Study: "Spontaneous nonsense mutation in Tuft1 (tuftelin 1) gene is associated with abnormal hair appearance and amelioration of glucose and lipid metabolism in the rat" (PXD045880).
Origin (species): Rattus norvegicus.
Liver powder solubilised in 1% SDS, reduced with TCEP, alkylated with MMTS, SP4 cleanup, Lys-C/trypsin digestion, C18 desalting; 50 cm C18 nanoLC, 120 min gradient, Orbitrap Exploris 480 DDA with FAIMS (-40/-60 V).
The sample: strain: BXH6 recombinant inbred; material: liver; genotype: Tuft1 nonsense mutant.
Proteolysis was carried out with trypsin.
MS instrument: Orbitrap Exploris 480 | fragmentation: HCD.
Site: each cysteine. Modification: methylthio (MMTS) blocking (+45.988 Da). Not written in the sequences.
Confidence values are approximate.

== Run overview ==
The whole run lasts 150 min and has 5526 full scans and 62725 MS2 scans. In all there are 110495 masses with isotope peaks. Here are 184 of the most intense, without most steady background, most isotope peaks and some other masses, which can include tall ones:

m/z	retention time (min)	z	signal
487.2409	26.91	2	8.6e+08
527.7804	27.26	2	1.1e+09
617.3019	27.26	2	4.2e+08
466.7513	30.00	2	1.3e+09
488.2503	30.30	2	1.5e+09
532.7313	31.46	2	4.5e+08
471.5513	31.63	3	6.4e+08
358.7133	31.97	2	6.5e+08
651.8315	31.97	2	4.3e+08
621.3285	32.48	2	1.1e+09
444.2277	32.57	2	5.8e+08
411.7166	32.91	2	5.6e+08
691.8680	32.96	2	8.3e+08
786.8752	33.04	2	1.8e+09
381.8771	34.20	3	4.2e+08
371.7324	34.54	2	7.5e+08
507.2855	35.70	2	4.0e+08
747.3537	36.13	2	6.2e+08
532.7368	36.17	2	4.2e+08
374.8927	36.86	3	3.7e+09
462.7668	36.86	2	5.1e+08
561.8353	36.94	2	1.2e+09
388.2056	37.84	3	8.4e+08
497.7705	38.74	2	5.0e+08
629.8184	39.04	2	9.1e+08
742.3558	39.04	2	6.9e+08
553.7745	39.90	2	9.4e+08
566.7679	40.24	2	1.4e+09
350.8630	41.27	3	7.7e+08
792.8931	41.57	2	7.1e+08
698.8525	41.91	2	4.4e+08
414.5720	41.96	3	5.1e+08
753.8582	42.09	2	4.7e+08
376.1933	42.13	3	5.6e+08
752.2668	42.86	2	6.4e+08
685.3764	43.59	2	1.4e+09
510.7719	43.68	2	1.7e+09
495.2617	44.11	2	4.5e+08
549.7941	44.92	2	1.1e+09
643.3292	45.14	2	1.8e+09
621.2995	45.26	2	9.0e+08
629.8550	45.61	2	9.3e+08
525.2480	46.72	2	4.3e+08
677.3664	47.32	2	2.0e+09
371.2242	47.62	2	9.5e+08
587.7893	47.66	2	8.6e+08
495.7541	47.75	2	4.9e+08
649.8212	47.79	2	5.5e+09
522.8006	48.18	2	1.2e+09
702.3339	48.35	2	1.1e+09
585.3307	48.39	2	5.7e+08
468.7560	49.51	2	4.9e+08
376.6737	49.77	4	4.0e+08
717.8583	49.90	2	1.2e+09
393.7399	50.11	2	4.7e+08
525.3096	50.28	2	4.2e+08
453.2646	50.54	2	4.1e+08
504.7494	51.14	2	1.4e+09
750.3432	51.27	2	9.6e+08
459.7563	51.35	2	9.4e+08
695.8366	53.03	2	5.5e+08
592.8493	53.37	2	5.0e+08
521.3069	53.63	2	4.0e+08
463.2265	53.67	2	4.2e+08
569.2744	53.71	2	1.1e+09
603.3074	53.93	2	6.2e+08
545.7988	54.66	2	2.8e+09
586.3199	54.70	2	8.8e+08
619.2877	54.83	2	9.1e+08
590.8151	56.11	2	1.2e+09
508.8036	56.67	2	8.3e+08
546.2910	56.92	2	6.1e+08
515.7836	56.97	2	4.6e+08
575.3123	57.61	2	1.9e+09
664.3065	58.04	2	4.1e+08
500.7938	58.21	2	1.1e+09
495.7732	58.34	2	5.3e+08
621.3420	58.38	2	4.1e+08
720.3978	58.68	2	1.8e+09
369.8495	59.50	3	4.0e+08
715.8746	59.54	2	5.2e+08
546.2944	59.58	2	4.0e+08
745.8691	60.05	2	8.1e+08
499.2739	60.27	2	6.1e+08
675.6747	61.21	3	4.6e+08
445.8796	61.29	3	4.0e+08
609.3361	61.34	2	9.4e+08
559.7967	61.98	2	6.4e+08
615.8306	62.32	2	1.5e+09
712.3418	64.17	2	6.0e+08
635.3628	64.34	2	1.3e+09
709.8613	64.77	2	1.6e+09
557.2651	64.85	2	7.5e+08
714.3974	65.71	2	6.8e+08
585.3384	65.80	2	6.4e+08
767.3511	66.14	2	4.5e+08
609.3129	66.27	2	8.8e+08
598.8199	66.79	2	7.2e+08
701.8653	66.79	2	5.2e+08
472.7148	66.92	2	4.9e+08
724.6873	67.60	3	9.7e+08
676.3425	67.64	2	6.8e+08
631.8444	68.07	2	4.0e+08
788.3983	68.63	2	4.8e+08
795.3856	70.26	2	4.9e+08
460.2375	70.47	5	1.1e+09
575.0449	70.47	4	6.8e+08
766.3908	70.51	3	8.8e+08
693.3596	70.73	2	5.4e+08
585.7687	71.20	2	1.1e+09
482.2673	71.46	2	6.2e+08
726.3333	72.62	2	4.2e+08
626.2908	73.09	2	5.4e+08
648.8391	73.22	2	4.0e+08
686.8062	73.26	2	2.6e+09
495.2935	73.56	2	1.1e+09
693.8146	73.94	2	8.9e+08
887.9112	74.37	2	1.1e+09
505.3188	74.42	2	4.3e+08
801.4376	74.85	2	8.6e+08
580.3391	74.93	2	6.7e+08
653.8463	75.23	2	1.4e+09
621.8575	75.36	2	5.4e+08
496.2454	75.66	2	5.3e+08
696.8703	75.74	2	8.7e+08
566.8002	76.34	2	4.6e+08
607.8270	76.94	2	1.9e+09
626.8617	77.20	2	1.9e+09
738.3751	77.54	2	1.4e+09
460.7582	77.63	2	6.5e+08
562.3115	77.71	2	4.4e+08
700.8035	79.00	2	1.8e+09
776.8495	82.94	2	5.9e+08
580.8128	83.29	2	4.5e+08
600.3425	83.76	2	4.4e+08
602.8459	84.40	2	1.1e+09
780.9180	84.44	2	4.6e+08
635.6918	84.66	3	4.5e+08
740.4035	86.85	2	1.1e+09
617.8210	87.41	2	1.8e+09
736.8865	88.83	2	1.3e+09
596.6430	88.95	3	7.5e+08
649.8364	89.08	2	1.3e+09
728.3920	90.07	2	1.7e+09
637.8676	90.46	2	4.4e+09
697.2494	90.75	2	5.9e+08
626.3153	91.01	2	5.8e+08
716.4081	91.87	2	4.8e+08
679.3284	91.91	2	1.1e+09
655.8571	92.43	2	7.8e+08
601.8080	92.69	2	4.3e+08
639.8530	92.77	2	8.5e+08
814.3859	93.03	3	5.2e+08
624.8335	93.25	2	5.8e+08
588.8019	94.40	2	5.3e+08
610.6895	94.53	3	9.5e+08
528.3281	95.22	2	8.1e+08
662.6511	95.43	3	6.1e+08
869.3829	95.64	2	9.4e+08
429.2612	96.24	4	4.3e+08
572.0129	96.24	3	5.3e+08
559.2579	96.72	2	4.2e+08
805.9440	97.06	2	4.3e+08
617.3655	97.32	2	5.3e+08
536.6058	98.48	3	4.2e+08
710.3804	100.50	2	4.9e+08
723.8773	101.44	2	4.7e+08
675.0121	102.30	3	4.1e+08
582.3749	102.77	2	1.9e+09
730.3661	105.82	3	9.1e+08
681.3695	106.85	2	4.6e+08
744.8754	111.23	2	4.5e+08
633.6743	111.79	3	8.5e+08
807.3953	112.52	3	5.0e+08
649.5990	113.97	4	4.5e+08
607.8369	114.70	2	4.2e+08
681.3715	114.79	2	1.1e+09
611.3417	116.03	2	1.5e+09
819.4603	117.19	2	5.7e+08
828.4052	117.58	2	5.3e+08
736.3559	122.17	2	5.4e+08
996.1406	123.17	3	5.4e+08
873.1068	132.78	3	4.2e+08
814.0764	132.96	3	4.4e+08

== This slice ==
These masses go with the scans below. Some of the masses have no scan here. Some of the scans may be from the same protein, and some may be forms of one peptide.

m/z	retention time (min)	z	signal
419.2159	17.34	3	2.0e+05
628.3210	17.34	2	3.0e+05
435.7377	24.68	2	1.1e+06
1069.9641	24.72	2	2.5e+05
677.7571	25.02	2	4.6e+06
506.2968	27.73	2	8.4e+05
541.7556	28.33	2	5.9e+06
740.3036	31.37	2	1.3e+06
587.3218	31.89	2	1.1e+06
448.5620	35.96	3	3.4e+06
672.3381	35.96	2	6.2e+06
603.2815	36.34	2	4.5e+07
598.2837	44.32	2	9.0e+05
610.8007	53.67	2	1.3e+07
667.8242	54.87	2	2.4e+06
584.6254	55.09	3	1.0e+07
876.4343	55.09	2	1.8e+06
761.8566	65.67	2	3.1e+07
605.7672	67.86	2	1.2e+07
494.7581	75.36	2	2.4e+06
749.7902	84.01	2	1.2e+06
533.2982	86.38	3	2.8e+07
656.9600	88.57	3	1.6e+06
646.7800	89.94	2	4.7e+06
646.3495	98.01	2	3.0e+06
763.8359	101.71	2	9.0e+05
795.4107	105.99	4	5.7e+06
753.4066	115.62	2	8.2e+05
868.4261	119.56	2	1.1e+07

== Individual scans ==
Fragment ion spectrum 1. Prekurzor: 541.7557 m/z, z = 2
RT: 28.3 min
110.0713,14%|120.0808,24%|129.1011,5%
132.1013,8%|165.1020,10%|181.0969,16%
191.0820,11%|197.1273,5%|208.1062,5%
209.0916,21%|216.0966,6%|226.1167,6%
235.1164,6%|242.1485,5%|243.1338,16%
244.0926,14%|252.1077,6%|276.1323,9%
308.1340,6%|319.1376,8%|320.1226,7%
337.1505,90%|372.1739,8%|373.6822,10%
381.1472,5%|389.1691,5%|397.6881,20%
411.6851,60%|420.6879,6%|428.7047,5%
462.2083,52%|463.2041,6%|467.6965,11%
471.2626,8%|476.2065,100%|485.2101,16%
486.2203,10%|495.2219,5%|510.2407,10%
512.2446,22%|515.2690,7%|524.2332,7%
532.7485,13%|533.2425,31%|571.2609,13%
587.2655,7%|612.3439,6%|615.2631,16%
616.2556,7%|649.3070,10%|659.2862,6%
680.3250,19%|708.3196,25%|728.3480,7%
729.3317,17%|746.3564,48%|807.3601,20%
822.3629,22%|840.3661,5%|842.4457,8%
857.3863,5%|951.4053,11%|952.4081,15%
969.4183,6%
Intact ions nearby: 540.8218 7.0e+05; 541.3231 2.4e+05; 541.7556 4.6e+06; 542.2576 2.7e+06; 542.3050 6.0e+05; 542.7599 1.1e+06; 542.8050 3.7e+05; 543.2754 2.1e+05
Annotated peaks:
y1 132.10
y4 512.24
y5 649.31
y6 746.36
y6++ 373.68
b2 209.09
b3 337.15
b5 571.26
b6 708.32
b7 822.36
b7++ 411.69
b8 951.41
b8++ 476.21
y2-H2O 243.13
y4-NH3 495.22
y6-H2O 728.35
y6-NH3 729.33
y7-NH3 857.39
y7-H2O++ 428.70
b2-H2O 191.08
b3-H2O 319.14
b3-NH3 320.12
b8-NH3++ 467.70
a2 181.10
a6 680.33
prec-H2O++ 532.75
prec-NH3++ 533.24
int(NE-CO) 216.10
int(PQ) 226.12
int(PH) 235.12
int(NE) 244.09
int(HN) 252.11
int(HHN) 389.17
int(PHHN) 486.22
int(PHHNE) 615.26
Imm-H 110.07
Hits: {"(-17.03)-QPQPHHNEL": "confident, 99%"}
Protein: Liver carboxylesterase B-1 (Q63010) (or a close relative)

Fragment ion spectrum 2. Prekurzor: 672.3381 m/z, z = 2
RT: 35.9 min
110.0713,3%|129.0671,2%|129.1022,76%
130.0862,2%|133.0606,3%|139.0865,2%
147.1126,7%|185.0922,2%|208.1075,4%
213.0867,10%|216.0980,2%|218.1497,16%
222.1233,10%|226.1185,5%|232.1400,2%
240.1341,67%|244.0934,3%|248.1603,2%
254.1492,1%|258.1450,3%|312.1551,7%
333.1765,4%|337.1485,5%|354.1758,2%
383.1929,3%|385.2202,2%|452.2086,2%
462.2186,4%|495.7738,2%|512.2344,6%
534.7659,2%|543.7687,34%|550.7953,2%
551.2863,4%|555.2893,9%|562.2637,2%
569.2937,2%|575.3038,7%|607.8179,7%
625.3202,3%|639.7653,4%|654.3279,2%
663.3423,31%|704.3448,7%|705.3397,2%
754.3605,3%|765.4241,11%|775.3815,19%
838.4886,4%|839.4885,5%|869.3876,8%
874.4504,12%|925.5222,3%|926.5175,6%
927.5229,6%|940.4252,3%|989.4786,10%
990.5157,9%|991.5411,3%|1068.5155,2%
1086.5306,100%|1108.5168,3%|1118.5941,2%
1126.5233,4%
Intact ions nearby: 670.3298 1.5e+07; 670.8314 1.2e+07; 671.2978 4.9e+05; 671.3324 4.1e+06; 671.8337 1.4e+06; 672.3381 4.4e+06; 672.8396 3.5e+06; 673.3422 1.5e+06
Annotated peaks:
y1 147.11
y2 218.15
y3 333.18
y4 462.22
y5 575.30
y6 704.34
y7 775.38
y8 874.45
y9 989.48
y10 1086.53
y10++ 543.77
y11++ 607.82
b2 258.15
b5 569.29
b10 1126.52
y1-H2O 129.10
y1-NH3 130.09
y10-H2O 1068.52
y10-H2O++ 534.77
b2-H2O 240.13
b4-H2O 452.21
b5-H2O 551.29
b6-NH3++ 312.16
b10-H2O 1108.52
int(PD-CO) 185.09
int(PD) 213.09
int(PDVA) 383.19
int(PDVAE) 512.23
int(PDVAEI) 625.32
Hits: {"EKPDVAEIEDAK": "confident, 99%"}
Protein: High mobility group nucleosome-binding domain-containing protein 5 (Hmgn5, B4F777)

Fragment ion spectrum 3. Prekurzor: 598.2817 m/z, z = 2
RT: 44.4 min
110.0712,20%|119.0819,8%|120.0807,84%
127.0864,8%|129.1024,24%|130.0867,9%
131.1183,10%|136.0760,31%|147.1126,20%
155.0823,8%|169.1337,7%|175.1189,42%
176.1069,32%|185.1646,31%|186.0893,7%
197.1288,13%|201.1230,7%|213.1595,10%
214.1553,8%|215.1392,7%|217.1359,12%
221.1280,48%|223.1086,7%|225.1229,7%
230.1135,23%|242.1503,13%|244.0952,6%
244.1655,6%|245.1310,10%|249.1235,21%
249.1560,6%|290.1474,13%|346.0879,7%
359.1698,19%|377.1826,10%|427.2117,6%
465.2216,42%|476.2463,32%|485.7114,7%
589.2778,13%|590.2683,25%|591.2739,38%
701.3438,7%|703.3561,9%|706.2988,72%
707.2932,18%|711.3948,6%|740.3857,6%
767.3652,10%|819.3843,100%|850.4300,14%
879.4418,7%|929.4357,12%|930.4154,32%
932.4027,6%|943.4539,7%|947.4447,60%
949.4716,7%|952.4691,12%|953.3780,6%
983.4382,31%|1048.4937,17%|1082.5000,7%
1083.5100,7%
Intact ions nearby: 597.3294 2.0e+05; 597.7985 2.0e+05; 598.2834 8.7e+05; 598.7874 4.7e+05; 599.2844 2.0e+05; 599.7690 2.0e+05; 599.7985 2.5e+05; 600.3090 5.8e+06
Annotated peaks:
y1 175.12
y2 290.15
y4 476.25
y5 591.27
y6 706.30
y7 819.38
y8 947.44
y9 1048.49
b2 249.12
b3 377.18
y8-H2O 929.44
y8-NH3 930.42
y8-H2O++ 465.22
b3-H2O 359.17
a2 221.13
prec-H2O++ 589.28
int(QL-CO) 214.16
int(TQ) 230.11
int(QL) 242.15
Imm-F 120.08
Hits: {"FTQLDDSVDR": "confident, 99%"}
Protein: Nitric oxide synthase-interacting protein (Nosip, A0A8I5ZL30)

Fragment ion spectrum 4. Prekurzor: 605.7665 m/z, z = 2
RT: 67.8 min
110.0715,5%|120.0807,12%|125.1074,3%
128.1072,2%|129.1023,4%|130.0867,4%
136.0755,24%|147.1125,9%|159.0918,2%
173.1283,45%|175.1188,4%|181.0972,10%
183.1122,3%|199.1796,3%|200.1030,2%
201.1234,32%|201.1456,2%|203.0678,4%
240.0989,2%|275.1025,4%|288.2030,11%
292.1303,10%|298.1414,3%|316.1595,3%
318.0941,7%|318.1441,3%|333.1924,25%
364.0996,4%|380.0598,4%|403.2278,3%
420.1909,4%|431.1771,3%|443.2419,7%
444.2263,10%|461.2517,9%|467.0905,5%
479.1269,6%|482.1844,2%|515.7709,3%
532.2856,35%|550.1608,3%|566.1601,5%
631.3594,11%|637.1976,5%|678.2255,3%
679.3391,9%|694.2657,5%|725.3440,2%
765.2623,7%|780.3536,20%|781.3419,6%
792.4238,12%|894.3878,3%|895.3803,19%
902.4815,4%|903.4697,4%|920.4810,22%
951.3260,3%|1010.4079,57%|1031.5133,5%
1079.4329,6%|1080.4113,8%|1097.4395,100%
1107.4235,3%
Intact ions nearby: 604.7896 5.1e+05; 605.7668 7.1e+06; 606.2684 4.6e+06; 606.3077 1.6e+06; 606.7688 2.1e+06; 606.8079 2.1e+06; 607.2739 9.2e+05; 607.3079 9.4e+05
Annotated peaks:
y1 147.11
y2 333.19
y3 461.25
y4 532.29
y5 631.36
y6 780.35
y7 895.38
y8 1010.41
y9 1097.44
b2 201.12
b4 431.18
y1-H2O 129.10
y1-NH3 130.09
y3-H2O 443.24
y3-NH3 444.23
y9-H2O 1079.43
y9-NH3 1080.41
b2-H2O 183.11
b3-H2O 298.14
a2 173.13
int(AQ) 200.10
int(SD) 203.07
int(SDD) 318.09
int(DCV) 364.10
int(DDC) 380.06
int(SDDC) 467.09
int(DDCV) 479.13
Imm-W 159.09
Hits: {"ISDDCVAQWK": "confident, 99%"}
Protein: Tyrosine--tRNA ligase, cytoplasmic (Yars1, Q4KM49)

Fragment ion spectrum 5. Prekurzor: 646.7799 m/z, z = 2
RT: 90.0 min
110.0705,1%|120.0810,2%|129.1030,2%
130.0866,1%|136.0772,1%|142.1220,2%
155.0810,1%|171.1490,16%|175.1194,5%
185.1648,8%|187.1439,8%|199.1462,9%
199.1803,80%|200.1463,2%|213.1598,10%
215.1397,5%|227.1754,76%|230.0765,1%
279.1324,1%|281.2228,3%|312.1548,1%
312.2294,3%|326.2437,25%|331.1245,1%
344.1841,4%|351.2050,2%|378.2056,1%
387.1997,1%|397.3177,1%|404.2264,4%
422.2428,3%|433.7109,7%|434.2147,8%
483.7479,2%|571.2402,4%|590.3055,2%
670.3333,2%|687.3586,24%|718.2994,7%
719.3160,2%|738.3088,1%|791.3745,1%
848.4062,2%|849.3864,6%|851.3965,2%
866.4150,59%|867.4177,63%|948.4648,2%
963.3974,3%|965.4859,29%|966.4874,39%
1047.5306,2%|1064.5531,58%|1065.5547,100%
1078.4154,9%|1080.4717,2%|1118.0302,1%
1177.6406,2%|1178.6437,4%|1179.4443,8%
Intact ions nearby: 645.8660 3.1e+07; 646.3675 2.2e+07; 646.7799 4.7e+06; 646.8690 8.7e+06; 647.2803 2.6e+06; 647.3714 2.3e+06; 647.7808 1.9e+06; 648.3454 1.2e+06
Annotated peaks:
y3 351.21
y4 422.24
y5 571.24
y6 718.30
y8 963.40
y9 1078.42
y10 1179.44
b2 215.14
y1-H2O 129.10
y1-NH3 130.09
b3-H2O 312.15
a2 187.14
Imm-F 120.08
Hits: {"ITDNMFCAGFK": "probable, 90%"}
Protein: Prothrombin (F2, P18292)

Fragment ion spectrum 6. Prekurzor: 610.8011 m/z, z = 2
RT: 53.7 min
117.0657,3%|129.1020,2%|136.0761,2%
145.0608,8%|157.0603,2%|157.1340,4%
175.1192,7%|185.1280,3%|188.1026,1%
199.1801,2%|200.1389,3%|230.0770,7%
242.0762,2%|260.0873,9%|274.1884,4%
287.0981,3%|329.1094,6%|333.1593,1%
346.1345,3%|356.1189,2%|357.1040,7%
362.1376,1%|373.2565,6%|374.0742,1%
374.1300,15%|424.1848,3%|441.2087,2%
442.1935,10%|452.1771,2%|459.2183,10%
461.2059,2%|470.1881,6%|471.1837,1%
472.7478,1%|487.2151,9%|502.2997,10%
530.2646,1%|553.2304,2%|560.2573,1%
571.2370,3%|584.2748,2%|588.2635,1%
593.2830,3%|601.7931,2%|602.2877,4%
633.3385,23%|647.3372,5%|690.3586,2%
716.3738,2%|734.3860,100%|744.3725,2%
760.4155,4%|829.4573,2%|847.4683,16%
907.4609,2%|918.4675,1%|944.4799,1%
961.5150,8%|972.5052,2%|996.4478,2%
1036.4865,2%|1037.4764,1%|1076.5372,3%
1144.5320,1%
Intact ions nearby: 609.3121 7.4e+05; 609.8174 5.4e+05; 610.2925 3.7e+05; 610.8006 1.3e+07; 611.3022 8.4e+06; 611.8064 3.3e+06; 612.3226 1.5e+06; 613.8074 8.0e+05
Annotated peaks:
y1 175.12
y2 274.19
y3 373.26
y4 502.30
y5 633.34
y6 734.39
y7 847.47
y8 961.52
y9 1076.54
b2 145.06
b3 260.09
b4 374.13
b5 487.22
b6 588.26
y6-H2O 716.37
y7-H2O 829.46
y8-NH3 944.48
y8-NH3++ 472.75
y9-NH3++ 530.26
b3-H2O 242.08
b4-H2O 356.12
b4-NH3 357.10
b5-NH3 470.19
b6-NH3 571.24
a2 117.07
a4 346.13
a5 459.22
prec-H2O++ 601.79
prec-NH3++ 602.29
int(DN) 230.08
int(GDN) 287.10
int(TME) 362.14
Hits: {"SGDNITMEVVR": "possible, 50%", "SGDNLTMEVVR": "possible, 50%"}
Protein: Integral membrane transport protein UST5r (Ust5r, A0A9K3Y8C4)
Likely also present: AIEM(+15.99)LGGELGSK, charge 2, m/z 610.82; its peaks: b2 185.13, b4 461.21, y7 647.34, y8 760.42, y9 907.46

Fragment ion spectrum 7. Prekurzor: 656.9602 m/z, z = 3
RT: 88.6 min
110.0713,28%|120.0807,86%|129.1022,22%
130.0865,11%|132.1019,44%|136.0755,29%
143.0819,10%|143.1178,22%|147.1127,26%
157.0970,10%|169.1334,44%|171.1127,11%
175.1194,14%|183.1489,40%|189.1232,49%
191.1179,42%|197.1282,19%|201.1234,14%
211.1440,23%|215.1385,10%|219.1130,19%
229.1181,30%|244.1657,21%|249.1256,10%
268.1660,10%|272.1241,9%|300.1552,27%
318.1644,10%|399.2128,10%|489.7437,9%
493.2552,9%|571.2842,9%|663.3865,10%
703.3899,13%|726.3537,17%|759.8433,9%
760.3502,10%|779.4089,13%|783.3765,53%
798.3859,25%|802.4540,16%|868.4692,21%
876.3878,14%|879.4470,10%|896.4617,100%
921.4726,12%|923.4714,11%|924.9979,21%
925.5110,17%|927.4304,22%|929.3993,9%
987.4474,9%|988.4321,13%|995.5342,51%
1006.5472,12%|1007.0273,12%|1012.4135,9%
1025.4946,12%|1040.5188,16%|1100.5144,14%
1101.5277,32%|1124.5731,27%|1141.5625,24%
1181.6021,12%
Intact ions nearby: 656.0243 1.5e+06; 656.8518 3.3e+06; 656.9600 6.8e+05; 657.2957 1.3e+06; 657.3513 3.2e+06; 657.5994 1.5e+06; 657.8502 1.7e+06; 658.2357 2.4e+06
Annotated peaks:
y1 175.12
y3 399.21
y7 798.39
y8 927.43
y9 1040.52
y10 1141.56
y10++ 571.28
y13++ 759.84
b2 219.11
a2 191.12
int(LEG) 300.16
Imm-H 110.07
Imm-F 120.08
y13++ iso1 760.35
Hits: {"AFTMDCITLEGDQVSHR": "confident, 99%"}
Protein: Structural maintenance of chromosomes protein 3 (Smc3, P97690)

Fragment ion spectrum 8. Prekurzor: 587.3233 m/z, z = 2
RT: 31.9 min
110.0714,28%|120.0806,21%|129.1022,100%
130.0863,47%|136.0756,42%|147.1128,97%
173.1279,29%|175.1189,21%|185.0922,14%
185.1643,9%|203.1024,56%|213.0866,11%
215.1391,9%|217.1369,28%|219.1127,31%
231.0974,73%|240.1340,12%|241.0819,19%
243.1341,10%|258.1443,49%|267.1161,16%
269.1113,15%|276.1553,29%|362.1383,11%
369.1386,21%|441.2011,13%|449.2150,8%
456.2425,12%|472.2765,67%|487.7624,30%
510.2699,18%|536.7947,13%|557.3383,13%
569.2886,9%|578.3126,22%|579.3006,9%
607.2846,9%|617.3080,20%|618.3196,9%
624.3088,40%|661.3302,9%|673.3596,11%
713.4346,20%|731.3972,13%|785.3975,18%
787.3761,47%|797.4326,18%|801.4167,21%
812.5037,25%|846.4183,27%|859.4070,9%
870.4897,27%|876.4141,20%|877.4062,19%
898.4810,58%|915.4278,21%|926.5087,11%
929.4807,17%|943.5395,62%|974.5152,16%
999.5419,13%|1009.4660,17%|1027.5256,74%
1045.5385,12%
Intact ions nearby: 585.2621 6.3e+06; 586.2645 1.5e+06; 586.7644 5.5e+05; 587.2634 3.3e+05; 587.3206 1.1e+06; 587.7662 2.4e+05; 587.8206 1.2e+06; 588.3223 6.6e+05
Annotated peaks:
y1 147.11
y2 276.16
y6 713.43
y7 812.50
y8 943.54
y8++ 472.28
y9++ 536.79
b2 231.10
b3 362.14
b5 617.31
b7 785.40
b8 898.48
b9 1027.53
y1-H2O 129.10
y1-NH3 130.09
y2-H2O 258.14
y8-NH3 926.51
b2-H2O 213.09
a2 203.10
a8 870.49
prec-H2O++ 578.31
int(LE-CO) 215.14
int(LE) 243.13
Hits: {"TEMVRPALEK": "confident, 99%"}
Protein: Aldo-keto reductase family 1, member C13 (Akr1c12, A0A8I6AWI6)

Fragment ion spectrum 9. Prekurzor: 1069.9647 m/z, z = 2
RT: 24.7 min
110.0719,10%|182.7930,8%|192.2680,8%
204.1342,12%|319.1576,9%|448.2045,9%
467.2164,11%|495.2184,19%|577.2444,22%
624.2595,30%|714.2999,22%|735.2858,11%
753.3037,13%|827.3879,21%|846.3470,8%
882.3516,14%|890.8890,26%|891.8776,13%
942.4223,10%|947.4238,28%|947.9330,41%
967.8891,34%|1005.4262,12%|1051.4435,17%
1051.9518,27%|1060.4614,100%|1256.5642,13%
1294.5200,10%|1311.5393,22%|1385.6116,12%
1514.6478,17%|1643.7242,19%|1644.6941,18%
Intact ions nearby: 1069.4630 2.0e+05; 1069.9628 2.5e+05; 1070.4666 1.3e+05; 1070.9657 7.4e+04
Annotated peaks:
y2 204.13
y3 319.16
y4 448.20
y5 577.24
y6 714.30
y7 827.39
y8 942.42
y11 1256.56
y12 1385.61
y13 1514.65
y14 1643.72
y15++ 890.89
y16++ 947.42
b4 495.22
b5 624.26
b6 753.30
b7 882.35
b11 1311.54
b16++ 967.89
b6-H2O 735.29
b11-NH3 1294.52
prec-H2O++ 1060.46
Imm-H 110.07
y16++ iso1 947.93
Hits: {"EDLHEEEGKEDLHEEDGK via the M+1 peak": "probable, 90%"}

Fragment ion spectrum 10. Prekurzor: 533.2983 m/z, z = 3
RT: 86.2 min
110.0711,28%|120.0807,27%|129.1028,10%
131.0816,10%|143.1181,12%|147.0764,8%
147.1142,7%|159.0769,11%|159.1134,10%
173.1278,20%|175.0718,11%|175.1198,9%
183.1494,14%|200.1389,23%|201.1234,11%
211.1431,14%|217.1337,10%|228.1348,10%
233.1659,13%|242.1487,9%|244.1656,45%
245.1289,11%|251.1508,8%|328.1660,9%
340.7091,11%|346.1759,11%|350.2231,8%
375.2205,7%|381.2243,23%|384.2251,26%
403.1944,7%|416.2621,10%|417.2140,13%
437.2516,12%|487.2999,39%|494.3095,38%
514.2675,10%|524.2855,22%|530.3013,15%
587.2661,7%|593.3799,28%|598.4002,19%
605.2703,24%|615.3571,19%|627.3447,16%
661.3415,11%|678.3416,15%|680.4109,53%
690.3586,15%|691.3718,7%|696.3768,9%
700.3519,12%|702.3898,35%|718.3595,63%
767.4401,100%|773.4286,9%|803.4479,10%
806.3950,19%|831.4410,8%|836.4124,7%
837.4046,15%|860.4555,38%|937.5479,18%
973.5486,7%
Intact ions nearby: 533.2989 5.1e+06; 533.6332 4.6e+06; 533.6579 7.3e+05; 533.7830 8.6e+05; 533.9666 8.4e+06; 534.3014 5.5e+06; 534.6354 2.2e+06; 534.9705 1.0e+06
Annotated peaks:
y1 147.11
y2 244.17
y3 381.22
y4 494.31
y5 593.38
y6 680.41
y6++ 340.71
y7 767.44
y7++ 384.23
y9 937.55
b2 211.14
b5 530.30
b6 661.34
b7 718.36
b8 831.44
y1-H2O 129.10
y7-H2O++ 375.22
b7-H2O 700.35
a2 183.15
a8 803.45
int(SS-CO) 147.08
int(IS-CO) 173.13
int(SS) 175.07
int(IS) 201.12
int(PF-CO) 217.13
int(PF) 245.13
int(IH) 251.15
int(PFT-H2O) 328.17
int(PFT) 346.18
int(PFTA) 417.21
int(SVIH) 437.25
Imm-H 110.07
Imm-F 120.08
Hits: {"LPFTAMGISSVIHPK": "confident, 99%"}
Protein: Oxygen-dependent coproporphyrinogen-III oxidase, mitochondrial (Cpox, Q3B7D0)
Likely also present: ASLQNLLSASQAQLR, charge 3, m/z 533.97; its peaks: b2 159.08, y1 175.12, y3 416.26, y4 487.30, y5 615.36, b6 627.34, y6 702.39, y7 773.43, y8 860.46, y9 973.55

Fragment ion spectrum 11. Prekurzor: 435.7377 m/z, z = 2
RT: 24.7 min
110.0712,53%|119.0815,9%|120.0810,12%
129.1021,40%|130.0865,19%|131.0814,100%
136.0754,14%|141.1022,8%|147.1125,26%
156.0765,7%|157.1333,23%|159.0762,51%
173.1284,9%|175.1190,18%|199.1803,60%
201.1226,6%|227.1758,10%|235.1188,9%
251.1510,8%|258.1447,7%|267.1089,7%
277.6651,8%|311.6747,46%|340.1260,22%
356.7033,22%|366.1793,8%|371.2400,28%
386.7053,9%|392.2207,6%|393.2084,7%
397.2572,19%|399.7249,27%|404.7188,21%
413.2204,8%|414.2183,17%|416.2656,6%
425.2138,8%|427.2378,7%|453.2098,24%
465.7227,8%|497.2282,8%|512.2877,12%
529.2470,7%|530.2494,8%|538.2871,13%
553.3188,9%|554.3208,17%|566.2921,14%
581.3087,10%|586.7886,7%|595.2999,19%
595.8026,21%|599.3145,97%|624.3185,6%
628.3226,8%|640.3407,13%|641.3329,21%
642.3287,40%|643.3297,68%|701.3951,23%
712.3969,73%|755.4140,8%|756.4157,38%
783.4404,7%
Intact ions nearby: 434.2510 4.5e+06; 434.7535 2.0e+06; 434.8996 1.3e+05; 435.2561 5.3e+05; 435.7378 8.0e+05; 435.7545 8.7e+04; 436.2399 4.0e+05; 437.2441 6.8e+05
Annotated peaks:
y1 147.11
y3 397.26
y4 512.29
y5 599.31
y6 712.40
y6++ 356.70
y7 783.44
y7++ 392.22
b2 159.08
y1-H2O 129.10
y1-NH3 130.09
y5-H2O 581.31
a2 131.08
int(SDH) 340.13
int(DHL) 366.18
int(ISDH) 453.21
Imm-H 110.07
Hits: {"SAISDHLK": "confident, 99%"}
Protein: CGG triplet repeat binding protein 1 (Cggbp1, D4ADB4)

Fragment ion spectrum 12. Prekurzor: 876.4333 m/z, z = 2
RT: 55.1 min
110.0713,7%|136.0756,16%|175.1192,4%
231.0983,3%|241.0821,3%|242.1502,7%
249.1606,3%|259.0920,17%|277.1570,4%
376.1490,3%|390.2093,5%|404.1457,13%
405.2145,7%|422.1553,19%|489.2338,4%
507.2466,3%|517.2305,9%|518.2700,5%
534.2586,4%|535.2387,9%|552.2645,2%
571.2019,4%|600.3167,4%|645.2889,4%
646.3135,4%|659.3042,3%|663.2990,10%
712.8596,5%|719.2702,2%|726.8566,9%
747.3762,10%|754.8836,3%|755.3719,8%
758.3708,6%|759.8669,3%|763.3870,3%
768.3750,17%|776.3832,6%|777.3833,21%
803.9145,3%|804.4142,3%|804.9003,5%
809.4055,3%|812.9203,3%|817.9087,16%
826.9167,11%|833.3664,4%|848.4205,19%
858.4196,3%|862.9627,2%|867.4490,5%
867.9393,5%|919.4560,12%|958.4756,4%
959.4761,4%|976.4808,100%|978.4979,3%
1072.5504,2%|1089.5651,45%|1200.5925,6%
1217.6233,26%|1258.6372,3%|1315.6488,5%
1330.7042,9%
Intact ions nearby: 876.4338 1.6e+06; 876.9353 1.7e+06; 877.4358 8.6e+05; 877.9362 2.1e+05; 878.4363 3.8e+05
Annotated peaks:
y1 175.12
y3 390.21
y4 518.27
y6 747.38
y7 848.42
y8 919.46
y9 976.48
y10 1089.57
y11 1217.62
y12 1330.70
b2 259.09
b3 422.16
b4 535.24
b5 663.30
b6 776.38
y9-H2O 958.48
y11-NH3 1200.59
b2-H2O 241.08
b3-H2O 404.15
b4-H2O 517.23
b5-H2O 645.29
b6-H2O 758.37
a2 231.10
a4 507.25
int(LQ) 242.15
int(YL-CO) 249.16
int(YL) 277.16
int(YLQ) 405.21
int(EYLQ) 534.26
Imm-Y 136.08
y9-H2O iso1 959.48
Hits: {"EEYLQIGATTQQSQR": "confident, 99%"}
Protein: Liver carboxylesterase B-1 (Q63010) (or a close relative)

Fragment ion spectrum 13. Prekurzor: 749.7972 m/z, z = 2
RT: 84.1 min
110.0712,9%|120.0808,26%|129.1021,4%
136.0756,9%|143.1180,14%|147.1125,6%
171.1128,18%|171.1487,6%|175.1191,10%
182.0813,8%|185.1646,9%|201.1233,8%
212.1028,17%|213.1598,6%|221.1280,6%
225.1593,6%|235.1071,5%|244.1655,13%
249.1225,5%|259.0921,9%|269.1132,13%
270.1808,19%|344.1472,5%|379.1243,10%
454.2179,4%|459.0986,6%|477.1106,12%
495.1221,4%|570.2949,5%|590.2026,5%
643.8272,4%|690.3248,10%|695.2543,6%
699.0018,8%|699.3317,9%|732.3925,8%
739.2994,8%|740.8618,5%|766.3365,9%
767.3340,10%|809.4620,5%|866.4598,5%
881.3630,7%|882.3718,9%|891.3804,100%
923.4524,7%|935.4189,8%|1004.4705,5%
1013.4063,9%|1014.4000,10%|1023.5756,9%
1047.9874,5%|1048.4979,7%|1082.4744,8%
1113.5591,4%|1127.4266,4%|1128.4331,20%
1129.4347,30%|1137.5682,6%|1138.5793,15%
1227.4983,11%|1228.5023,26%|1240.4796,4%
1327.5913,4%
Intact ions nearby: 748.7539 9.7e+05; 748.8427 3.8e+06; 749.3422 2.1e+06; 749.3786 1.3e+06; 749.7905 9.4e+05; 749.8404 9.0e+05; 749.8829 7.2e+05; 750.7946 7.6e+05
Annotated peaks:
y1 175.12
y6 695.25
y8 891.38
y9 1004.47
y11 1240.48
b2 259.09
b4 495.12
b4-H2O 477.11
b5-H2O 590.20
Hits: {"EECSIPVCGQEGR": "probable, 90%"}
Protein: Prothrombin (F2, P18292)
Likely also present: GLVVDMDGFEEER, charge 2, m/z 748.34; its peaks: b2 171.11, b3 270.18, y6 766.34, y7 881.36, y9 1127.43

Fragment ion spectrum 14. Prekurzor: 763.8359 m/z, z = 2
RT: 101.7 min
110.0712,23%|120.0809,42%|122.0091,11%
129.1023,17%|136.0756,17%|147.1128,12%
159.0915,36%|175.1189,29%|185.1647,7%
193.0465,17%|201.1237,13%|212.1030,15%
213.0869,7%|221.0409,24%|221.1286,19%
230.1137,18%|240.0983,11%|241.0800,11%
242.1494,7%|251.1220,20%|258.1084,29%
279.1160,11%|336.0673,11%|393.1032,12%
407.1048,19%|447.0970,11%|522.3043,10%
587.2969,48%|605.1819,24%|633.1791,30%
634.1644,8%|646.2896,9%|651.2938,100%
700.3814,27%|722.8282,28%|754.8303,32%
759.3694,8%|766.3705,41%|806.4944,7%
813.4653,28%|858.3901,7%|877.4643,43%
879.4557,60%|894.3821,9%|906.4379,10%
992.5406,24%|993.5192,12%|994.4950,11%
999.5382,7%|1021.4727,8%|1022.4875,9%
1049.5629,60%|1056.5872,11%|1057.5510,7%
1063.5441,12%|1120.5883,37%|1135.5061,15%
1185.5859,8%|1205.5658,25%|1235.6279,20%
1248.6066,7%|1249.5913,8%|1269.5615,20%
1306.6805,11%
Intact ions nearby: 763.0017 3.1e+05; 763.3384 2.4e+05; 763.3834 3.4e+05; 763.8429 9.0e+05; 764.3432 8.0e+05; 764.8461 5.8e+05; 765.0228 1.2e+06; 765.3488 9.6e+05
Annotated peaks:
y1 175.12
y5 651.29
y7 877.46
y8 1063.54
y10 1269.56
b2 258.11
b3 407.10
y5-CH4SO 587.30
y6-CH4SO 700.38
y7-CH4SO 813.47
y8-CH4SO 999.54
y10-CH4SO 1205.57
b2-H2O 240.10
b2-NH3 241.08
b4-NH3 447.10
b5-NH3 633.18
a2 230.11
prec-H2O++ 754.83
int(ECG) 336.07
int(CGW) 393.10
Imm-W 159.09
Hits: {"QECGWLLPTM(+15.99)MR": "possible, 55%", "QECGWLLPTMM(+15.99)R": "possible, 45%"}
Protein: Liver carboxylesterase B-1 (Q63010)

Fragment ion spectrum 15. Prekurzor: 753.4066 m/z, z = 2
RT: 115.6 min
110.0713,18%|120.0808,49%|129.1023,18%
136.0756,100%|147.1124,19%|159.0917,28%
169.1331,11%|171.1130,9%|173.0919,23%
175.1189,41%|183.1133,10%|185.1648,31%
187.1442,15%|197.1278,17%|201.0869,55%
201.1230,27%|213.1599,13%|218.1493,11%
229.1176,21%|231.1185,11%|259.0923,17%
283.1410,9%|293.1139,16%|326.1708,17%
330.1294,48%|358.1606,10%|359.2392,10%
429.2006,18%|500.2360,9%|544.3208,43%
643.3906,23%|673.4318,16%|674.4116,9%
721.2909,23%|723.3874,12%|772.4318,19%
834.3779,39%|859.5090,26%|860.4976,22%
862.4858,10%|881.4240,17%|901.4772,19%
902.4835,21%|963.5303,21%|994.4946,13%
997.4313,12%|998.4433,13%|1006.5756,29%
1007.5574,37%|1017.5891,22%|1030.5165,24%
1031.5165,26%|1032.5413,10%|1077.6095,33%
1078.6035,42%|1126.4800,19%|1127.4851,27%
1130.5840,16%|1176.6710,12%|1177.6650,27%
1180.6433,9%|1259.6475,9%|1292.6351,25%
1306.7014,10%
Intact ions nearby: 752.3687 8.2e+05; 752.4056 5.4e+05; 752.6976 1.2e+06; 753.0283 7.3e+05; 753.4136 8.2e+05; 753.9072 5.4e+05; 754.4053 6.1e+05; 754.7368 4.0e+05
Annotated peaks:
y1 147.11
y2 218.15
y6 673.43
y7 859.51
y8 1006.58
y9 1077.61
y10 1176.67
b2 201.09
b3 330.13
b4 429.20
b5 500.24
y1-H2O 129.10
y2-NH3 201.12
a2 173.09
int(EEV) 358.16
Imm-F 120.08
Imm-W 159.09
y9 iso1 1078.60
Hits: {"AEEVAFWTQLLAK": "confident, 99%"}
Protein: Liver carboxylesterase B-1 (Q63010) (or a close relative)

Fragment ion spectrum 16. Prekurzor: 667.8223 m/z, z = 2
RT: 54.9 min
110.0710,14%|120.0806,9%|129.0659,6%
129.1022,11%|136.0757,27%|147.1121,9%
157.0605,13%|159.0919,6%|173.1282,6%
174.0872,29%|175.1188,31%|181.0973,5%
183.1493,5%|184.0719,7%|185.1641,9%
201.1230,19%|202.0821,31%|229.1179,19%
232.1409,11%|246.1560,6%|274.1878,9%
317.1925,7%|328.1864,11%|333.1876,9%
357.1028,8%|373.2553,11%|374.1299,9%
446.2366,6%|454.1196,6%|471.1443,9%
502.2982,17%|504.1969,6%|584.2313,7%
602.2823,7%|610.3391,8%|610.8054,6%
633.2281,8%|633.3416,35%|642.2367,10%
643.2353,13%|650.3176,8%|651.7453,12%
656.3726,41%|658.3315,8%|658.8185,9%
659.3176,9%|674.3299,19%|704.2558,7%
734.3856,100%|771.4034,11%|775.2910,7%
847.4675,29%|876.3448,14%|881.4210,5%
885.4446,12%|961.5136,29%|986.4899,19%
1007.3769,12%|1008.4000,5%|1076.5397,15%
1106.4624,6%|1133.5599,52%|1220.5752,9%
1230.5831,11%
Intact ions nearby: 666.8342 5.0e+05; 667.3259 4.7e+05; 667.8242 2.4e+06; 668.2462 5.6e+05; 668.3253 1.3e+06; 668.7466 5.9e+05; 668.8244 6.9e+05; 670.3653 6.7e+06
Annotated peaks:
y1 175.12
y2 274.19
y3 373.26
y4 502.30
y5 633.34
y6 734.39
y7 847.47
y8 961.51
y9 1076.54
y10 1133.56
y11++ 610.81
b2 202.08
b4 374.13
y11-NH3++ 602.28
b2-H2O 184.07
b4-NH3 357.10
b5-NH3 471.14
b6-NH3 584.23
a2 174.09
prec-H2O++ 658.82
int(EV-CO) 201.12
int(EV) 229.12
int(EVV) 328.19
prec-H2O++ iso1 659.32
Hits: {"NSGDNLTMEVVR": "confident, 99%"}
Protein: Integral membrane transport protein UST5r (Ust5r, A0A9K3Y8C4)

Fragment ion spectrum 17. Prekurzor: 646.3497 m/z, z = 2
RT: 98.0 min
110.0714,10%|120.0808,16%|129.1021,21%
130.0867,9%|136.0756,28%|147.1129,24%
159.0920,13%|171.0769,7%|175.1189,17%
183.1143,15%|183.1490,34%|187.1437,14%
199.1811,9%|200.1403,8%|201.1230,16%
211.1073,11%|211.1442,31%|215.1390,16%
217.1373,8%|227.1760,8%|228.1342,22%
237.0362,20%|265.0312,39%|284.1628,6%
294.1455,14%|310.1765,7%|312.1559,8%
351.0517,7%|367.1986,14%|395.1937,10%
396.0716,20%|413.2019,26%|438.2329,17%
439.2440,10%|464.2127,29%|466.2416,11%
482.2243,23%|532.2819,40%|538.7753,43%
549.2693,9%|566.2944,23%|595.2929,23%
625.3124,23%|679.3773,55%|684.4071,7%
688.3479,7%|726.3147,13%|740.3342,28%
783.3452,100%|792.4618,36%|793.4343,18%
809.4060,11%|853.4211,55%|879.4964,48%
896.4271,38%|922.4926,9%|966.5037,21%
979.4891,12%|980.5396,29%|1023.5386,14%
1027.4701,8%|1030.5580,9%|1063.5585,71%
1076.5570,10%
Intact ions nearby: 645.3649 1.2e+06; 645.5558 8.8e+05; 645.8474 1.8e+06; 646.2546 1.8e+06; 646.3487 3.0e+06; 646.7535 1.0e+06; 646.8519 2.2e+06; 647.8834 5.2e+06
Annotated peaks:
y1 147.11
y2 310.18
y3 367.20
y4 438.23
y5 566.29
y6 679.38
y7 792.46
y8 879.50
y9 980.54
b3 312.16
b4 413.20
y1-H2O 129.10
y1-NH3 130.09
y5-NH3 549.27
b3-H2O 294.15
b4-H2O 395.19
b5-H2O 482.22
a3 284.16
Imm-Y 136.08
Hits: {"(-17.03)-QTVTSLLQAGYK": "probable, 95%"}
Protein: Prothrombin (F2, P18292)
Likely also present: DCMLGMEFSGR, charge 2, m/z 646.25; its peaks: y1 175.12, b2 265.03, b3 396.07, y4 466.24, y7 783.35, y8 896.43, y9 1027.47

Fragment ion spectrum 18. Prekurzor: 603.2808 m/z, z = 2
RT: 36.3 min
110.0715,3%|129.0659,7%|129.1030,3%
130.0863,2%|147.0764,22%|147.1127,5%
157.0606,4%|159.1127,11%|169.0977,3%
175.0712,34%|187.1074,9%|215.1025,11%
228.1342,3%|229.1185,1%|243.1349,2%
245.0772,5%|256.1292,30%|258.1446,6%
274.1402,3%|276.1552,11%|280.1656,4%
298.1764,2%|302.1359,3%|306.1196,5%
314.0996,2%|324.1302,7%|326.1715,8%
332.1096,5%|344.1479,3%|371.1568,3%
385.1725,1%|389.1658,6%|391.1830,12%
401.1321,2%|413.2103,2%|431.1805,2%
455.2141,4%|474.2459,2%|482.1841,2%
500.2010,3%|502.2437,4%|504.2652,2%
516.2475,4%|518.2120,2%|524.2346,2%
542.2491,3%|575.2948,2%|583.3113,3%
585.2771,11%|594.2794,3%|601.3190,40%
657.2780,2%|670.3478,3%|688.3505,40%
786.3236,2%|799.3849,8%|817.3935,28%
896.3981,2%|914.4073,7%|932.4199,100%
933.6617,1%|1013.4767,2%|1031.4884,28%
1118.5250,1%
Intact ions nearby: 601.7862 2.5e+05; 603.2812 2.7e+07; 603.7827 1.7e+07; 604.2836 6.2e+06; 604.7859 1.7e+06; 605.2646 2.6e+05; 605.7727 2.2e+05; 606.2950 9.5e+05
Annotated peaks:
y1 147.11
y2 276.16
y3 391.18
y4 504.27
y5 601.32
y6 688.35
y7 817.39
y8 932.42
y9 1031.49
y9++ 516.25
y10 1118.53
b2 175.07
b3 274.14
b4 389.17
b5 518.21
y1-H2O 129.10
y1-NH3 130.09
y2-H2O 258.14
y5-H2O 583.31
y7-H2O 799.38
y8-H2O 914.41
y9-H2O 1013.48
b2-H2O 157.06
b3-H2O 256.13
b4-H2O 371.16
b5-H2O 500.20
a2 147.08
prec-H2O++ 594.28
int(SV-CO) 159.11
int(SV-H2O) 169.10
int(SV) 187.11
int(VD) 215.10
int(LD) 229.12
int(DE) 245.08
int(SPL-H2O) 280.17
int(SPL) 298.18
int(SVD) 302.14
int(DES-H2O) 314.10
int(PLD) 326.17
int(DES) 332.11
int(VDE) 344.15
int(PLDE) 455.21
Hits: {"SSVDESPLDEK": "confident, 99%"}
Protein: Aldo-keto reductase family 1, member C13 (Akr1c12, A0A8I6AWI6)

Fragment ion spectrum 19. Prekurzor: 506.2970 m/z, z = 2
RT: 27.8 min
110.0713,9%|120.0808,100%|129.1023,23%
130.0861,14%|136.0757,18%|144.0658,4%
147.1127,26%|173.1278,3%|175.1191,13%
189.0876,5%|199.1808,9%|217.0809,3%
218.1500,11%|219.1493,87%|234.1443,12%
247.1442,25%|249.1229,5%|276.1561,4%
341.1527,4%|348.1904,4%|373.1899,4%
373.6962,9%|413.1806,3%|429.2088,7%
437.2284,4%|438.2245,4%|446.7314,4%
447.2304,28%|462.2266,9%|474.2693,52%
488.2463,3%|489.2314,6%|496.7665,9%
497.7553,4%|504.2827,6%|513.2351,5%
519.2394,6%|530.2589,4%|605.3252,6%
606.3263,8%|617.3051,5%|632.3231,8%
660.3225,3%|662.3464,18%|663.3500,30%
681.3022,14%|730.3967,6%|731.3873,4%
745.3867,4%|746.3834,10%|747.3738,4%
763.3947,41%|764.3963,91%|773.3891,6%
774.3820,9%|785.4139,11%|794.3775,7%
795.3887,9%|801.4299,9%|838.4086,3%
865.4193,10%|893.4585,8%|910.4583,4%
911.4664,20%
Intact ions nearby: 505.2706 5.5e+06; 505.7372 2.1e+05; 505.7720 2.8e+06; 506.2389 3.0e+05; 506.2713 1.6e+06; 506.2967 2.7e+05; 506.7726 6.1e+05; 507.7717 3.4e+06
Annotated peaks:
y1 147.11
y2 276.16
y7 785.41
y1-H2O 129.10
y1-NH3 130.09
a2 199.18
Imm-H 110.07
Hits: {"ILTIHSAEK": "probable, 90%"}
Protein: Protein mono-ADP-ribosyltransferase PARP16 (Parp16, Q5U2Q4)

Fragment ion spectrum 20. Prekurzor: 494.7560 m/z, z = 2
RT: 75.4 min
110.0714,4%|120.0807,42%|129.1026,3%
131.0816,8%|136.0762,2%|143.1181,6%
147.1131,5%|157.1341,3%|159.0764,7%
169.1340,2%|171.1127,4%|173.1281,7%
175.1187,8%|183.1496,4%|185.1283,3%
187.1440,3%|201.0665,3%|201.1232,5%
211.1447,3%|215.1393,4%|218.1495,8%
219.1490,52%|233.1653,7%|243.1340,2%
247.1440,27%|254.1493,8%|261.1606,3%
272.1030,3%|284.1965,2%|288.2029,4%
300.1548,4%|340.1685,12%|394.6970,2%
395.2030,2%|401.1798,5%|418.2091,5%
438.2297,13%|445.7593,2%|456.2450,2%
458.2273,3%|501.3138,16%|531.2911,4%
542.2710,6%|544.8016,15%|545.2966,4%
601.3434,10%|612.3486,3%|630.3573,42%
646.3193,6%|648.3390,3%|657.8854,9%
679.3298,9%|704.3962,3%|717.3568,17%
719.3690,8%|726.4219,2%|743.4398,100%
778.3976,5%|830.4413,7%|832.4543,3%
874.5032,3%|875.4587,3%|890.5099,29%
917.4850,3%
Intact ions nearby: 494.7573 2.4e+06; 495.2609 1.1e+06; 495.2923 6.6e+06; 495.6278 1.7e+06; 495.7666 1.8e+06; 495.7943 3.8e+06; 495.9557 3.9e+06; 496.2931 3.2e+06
Annotated peaks:
y1 175.12
y5 531.29
y7 717.36
y8 830.44
b2 159.08
b5 458.23
b3-H2O 254.15
a2 131.08
Hits: {"TGLDAEGLGR": "probable, 90%"}
Protein: Synaptotagmin-10 (Syt10, O08625)
Likely also present: VFLENVIR, charge 2, m/z 495.29; its peaks: b2 247.14, y2 288.20, y4 501.31, y5 630.36, y6 743.44, y7 890.51

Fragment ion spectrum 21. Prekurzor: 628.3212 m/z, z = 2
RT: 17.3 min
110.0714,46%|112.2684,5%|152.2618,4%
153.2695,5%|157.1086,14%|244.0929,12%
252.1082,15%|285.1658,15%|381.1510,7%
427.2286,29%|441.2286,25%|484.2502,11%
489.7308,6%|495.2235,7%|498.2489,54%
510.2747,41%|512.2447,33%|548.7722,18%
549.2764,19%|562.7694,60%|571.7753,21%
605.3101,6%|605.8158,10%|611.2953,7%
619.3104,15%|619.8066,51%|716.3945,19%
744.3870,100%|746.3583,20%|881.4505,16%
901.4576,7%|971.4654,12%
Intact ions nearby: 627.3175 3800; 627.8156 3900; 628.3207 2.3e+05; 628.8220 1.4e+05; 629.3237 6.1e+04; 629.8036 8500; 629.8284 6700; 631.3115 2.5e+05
Relative to scan 1, this peptide measures about 173.13 Da heavier. Shared peaks include scan 1's y4 and y6. Shifted by that mass, divided by the ion's charge: scan 1's b3 to 510.27 (b4 here), b5 to 744.39 (b6 here), b6 to 881.45 (b7 here), b7++ to 498.25 (b8++ here), b8++ to 562.77 (b9++ here).
Annotated peaks:
y4 512.24
y6 746.36
y8 971.47
b2 285.17
b4 510.27
b6 744.39
b7 881.45
b7++ 441.23
b8++ 498.25
b9++ 562.77
y4-NH3 495.22
b8-NH3++ 489.73
a6 716.39
prec-H2O++ 619.31
prec-NH3++ 619.81
int(NE) 244.09
int(HN) 252.11
int(HNE) 381.15
Imm-H 110.07
Hits: {"RQPQPHHNEL": "confident, 99%"}
Protein: Liver carboxylesterase B-1 (Q63010) (or a close relative)

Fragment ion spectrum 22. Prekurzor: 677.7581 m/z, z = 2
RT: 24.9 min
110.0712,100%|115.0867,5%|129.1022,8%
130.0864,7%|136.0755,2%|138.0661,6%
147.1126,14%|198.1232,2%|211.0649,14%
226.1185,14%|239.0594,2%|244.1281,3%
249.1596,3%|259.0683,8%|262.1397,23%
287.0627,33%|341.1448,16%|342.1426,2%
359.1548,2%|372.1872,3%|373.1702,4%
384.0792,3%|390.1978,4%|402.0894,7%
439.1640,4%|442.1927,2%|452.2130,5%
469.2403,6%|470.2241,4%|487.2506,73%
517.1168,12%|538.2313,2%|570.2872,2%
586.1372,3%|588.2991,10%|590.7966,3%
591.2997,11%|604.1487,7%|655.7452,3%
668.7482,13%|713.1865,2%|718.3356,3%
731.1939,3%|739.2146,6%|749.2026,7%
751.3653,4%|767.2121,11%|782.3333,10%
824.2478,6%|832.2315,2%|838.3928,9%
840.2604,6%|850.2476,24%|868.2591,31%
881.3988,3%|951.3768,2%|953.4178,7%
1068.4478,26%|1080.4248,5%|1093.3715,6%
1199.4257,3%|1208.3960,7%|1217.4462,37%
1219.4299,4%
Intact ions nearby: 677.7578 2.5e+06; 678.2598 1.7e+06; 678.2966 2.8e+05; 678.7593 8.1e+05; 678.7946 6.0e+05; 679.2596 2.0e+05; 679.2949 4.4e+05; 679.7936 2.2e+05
Annotated peaks:
y1 147.11
y2 262.14
y3 390.20
y4 487.25
y5 588.30
y6 751.37
y7 838.39
y8 953.42
y9 1068.45
y10 1217.45
b2 287.06
b3 402.09
b4 517.12
b5 604.15
b6 767.21
b7 868.26
b9 1093.37
b10 1208.40
y1-H2O 129.10
y1-NH3 130.09
y2-H2O 244.13
y3-H2O 372.19
y3-NH3 373.17
y4-H2O 469.24
y4-NH3 470.22
y5-H2O 570.29
y10-H2O 1199.43
b3-H2O 384.08
b5-H2O 586.14
b6-H2O 749.20
b7-H2O 850.25
a2 259.07
a6 739.21
a7 840.26
prec-H2O++ 668.75
int(PQ-CO) 198.12
int(PQ) 226.12
int(PQD) 341.14
int(TPQD) 442.19
Imm-H 110.07
Imm-Y 136.08
Hits: {"HCDDSYTPQDK": "confident, 99%"}
Protein: Oxygen-dependent coproporphyrinogen-III oxidase, mitochondrial (Cpox, Q3B7D0)

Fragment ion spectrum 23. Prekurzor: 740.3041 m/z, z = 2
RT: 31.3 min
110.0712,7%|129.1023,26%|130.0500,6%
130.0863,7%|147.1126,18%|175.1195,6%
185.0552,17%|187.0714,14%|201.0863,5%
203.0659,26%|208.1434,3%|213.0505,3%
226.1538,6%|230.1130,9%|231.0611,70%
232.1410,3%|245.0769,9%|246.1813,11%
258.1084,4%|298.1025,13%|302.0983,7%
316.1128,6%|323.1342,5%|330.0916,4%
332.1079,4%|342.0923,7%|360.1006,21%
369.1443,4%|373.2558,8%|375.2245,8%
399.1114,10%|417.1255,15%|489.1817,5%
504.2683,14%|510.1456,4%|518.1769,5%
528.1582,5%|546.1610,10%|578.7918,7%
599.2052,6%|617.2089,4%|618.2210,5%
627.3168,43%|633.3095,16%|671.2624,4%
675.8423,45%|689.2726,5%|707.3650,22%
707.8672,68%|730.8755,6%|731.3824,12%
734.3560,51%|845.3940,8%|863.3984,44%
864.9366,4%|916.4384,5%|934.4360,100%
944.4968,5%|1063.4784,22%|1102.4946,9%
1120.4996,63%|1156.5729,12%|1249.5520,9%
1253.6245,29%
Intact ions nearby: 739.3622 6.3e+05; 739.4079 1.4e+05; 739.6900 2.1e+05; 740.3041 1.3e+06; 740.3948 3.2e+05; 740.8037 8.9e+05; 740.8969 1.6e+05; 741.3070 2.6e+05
Annotated peaks:
y1 147.11
y2 246.18
y3 375.22
y4 504.27
y5 633.31
y6 734.36
y7 863.40
y8 934.44
y9 1063.48
y10 1120.50
y11 1249.55
b2 231.06
b3 360.10
b4 417.13
b6 617.21
y1-H2O 129.10
y1-NH3 130.09
y7-H2O 845.39
y10-H2O 1102.49
b2-H2O 213.05
b3-H2O 342.09
b4-H2O 399.11
b5-H2O 528.16
a2 203.07
a3 332.11
int(EG) 187.07
int(EA) 201.09
int(DE) 245.08
int(GEA) 258.11
int(EGE-H2O) 298.10
int(DEG) 302.10
int(EGE) 316.11
int(ETEE) 489.18
Hits: {"DDEGEAETEEEVK": "confident, 99%"}
Protein: High mobility group nucleosome-binding domain-containing protein 5 (Hmgn5, B4F777)

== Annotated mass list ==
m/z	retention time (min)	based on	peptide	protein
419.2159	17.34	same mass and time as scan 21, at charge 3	RQPQPHHNEL	Liver carboxylesterase B-1 (Q63010) (or a close relative)
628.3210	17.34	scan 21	RQPQPHHNEL	Liver carboxylesterase B-1 (Q63010) (or a close relative)
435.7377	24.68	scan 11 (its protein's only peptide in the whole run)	SAISDHLK	Cggbp1 (rests on one peptide)
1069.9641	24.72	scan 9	EDLHEEEGKEDLHEEDGK via the M+1 peak	-
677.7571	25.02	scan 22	HCDDSYTPQDK	Cpox
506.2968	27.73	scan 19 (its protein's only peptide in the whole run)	ILTIHSAEK	Parp16 (rests on one peptide)
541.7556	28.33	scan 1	(-17.03)-QPQPHHNEL	Liver carboxylesterase B-1 (Q63010) (or a close relative)
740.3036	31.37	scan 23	DDEGEAETEEEVK	Hmgn5
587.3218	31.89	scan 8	TEMVRPALEK	Akr1c12
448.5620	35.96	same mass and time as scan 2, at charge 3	EKPDVAEIEDAK	Hmgn5
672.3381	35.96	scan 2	EKPDVAEIEDAK	Hmgn5
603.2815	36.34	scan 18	SSVDESPLDEK	Akr1c12
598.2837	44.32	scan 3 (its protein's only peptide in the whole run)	FTQLDDSVDR	Nosip (rests on one peptide)
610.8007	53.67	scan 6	SGDNITMEVVR (I or L uncertain)	Ust5r
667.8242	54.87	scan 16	NSGDNLTMEVVR	Ust5r
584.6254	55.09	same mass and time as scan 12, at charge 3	EEYLQIGATTQQSQR	Liver carboxylesterase B-1 (Q63010) (or a close relative)
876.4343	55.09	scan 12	EEYLQIGATTQQSQR	Liver carboxylesterase B-1 (Q63010) (or a close relative)
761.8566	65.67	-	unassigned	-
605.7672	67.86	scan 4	ISDDCVAQWK	Yars1
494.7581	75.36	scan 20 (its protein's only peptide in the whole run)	TGLDAEGLGR	Syt10 (rests on one peptide)
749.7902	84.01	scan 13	EECSIPVCGQEGR	F2
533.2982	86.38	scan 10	LPFTAMGISSVIHPK	Cpox
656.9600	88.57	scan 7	AFTMDCITLEGDQVSHR	Smc3
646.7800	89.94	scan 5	ITDNMFCAGFK	F2
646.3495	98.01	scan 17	(-17.03)-QTVTSLLQAGYK	F2
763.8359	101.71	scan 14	QECGWLLPTM(+15.99)MR (site uncertain)	Liver carboxylesterase B-1 (Q63010)
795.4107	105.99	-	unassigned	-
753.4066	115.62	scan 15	AEEVAFWTQLLAK	Liver carboxylesterase B-1 (Q63010) (or a close relative)
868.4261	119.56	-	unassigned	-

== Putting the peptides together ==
- Scans 1, 12, 14, 15 and 21: 5 peptides of Liver carboxylesterase B-1 (Q63010). These scans cover residues 352-363, 522-536 and 539-561 of its 561 residues. 4 of the peptides could also come from a close relative.
- Scans 2 and 23: 2 peptides of High mobility group nucleosome-binding domain-containing protein 5 (Hmgn5, B4F777). These scans cover residues 159-170 and 198-210 of its 429 residues.
- Scans 5, 13 and 17: 3 peptides of Prothrombin (F2, P18292). These scans cover residues 180-192, 483-494 and 540-550 of its 617 residues.
- Scans 6 and 16: 2 peptides of Integral membrane transport protein UST5r (Ust5r, A0A9K3Y8C4). These scans cover residues 310-321 of its 552 residues.
- Scans 8 and 18: 2 peptides of Aldo-keto reductase family 1, member C13 (Akr1c12, A0A8I6AWI6). These scans cover residues 92-101 and 124-134 of its 323 residues.
- Scans 10 and 22: 2 peptides of Oxygen-dependent coproporphyrinogen-III oxidase, mitochondrial (Cpox, Q3B7D0). These scans cover residues 225-239 and 361-371 of its 443 residues.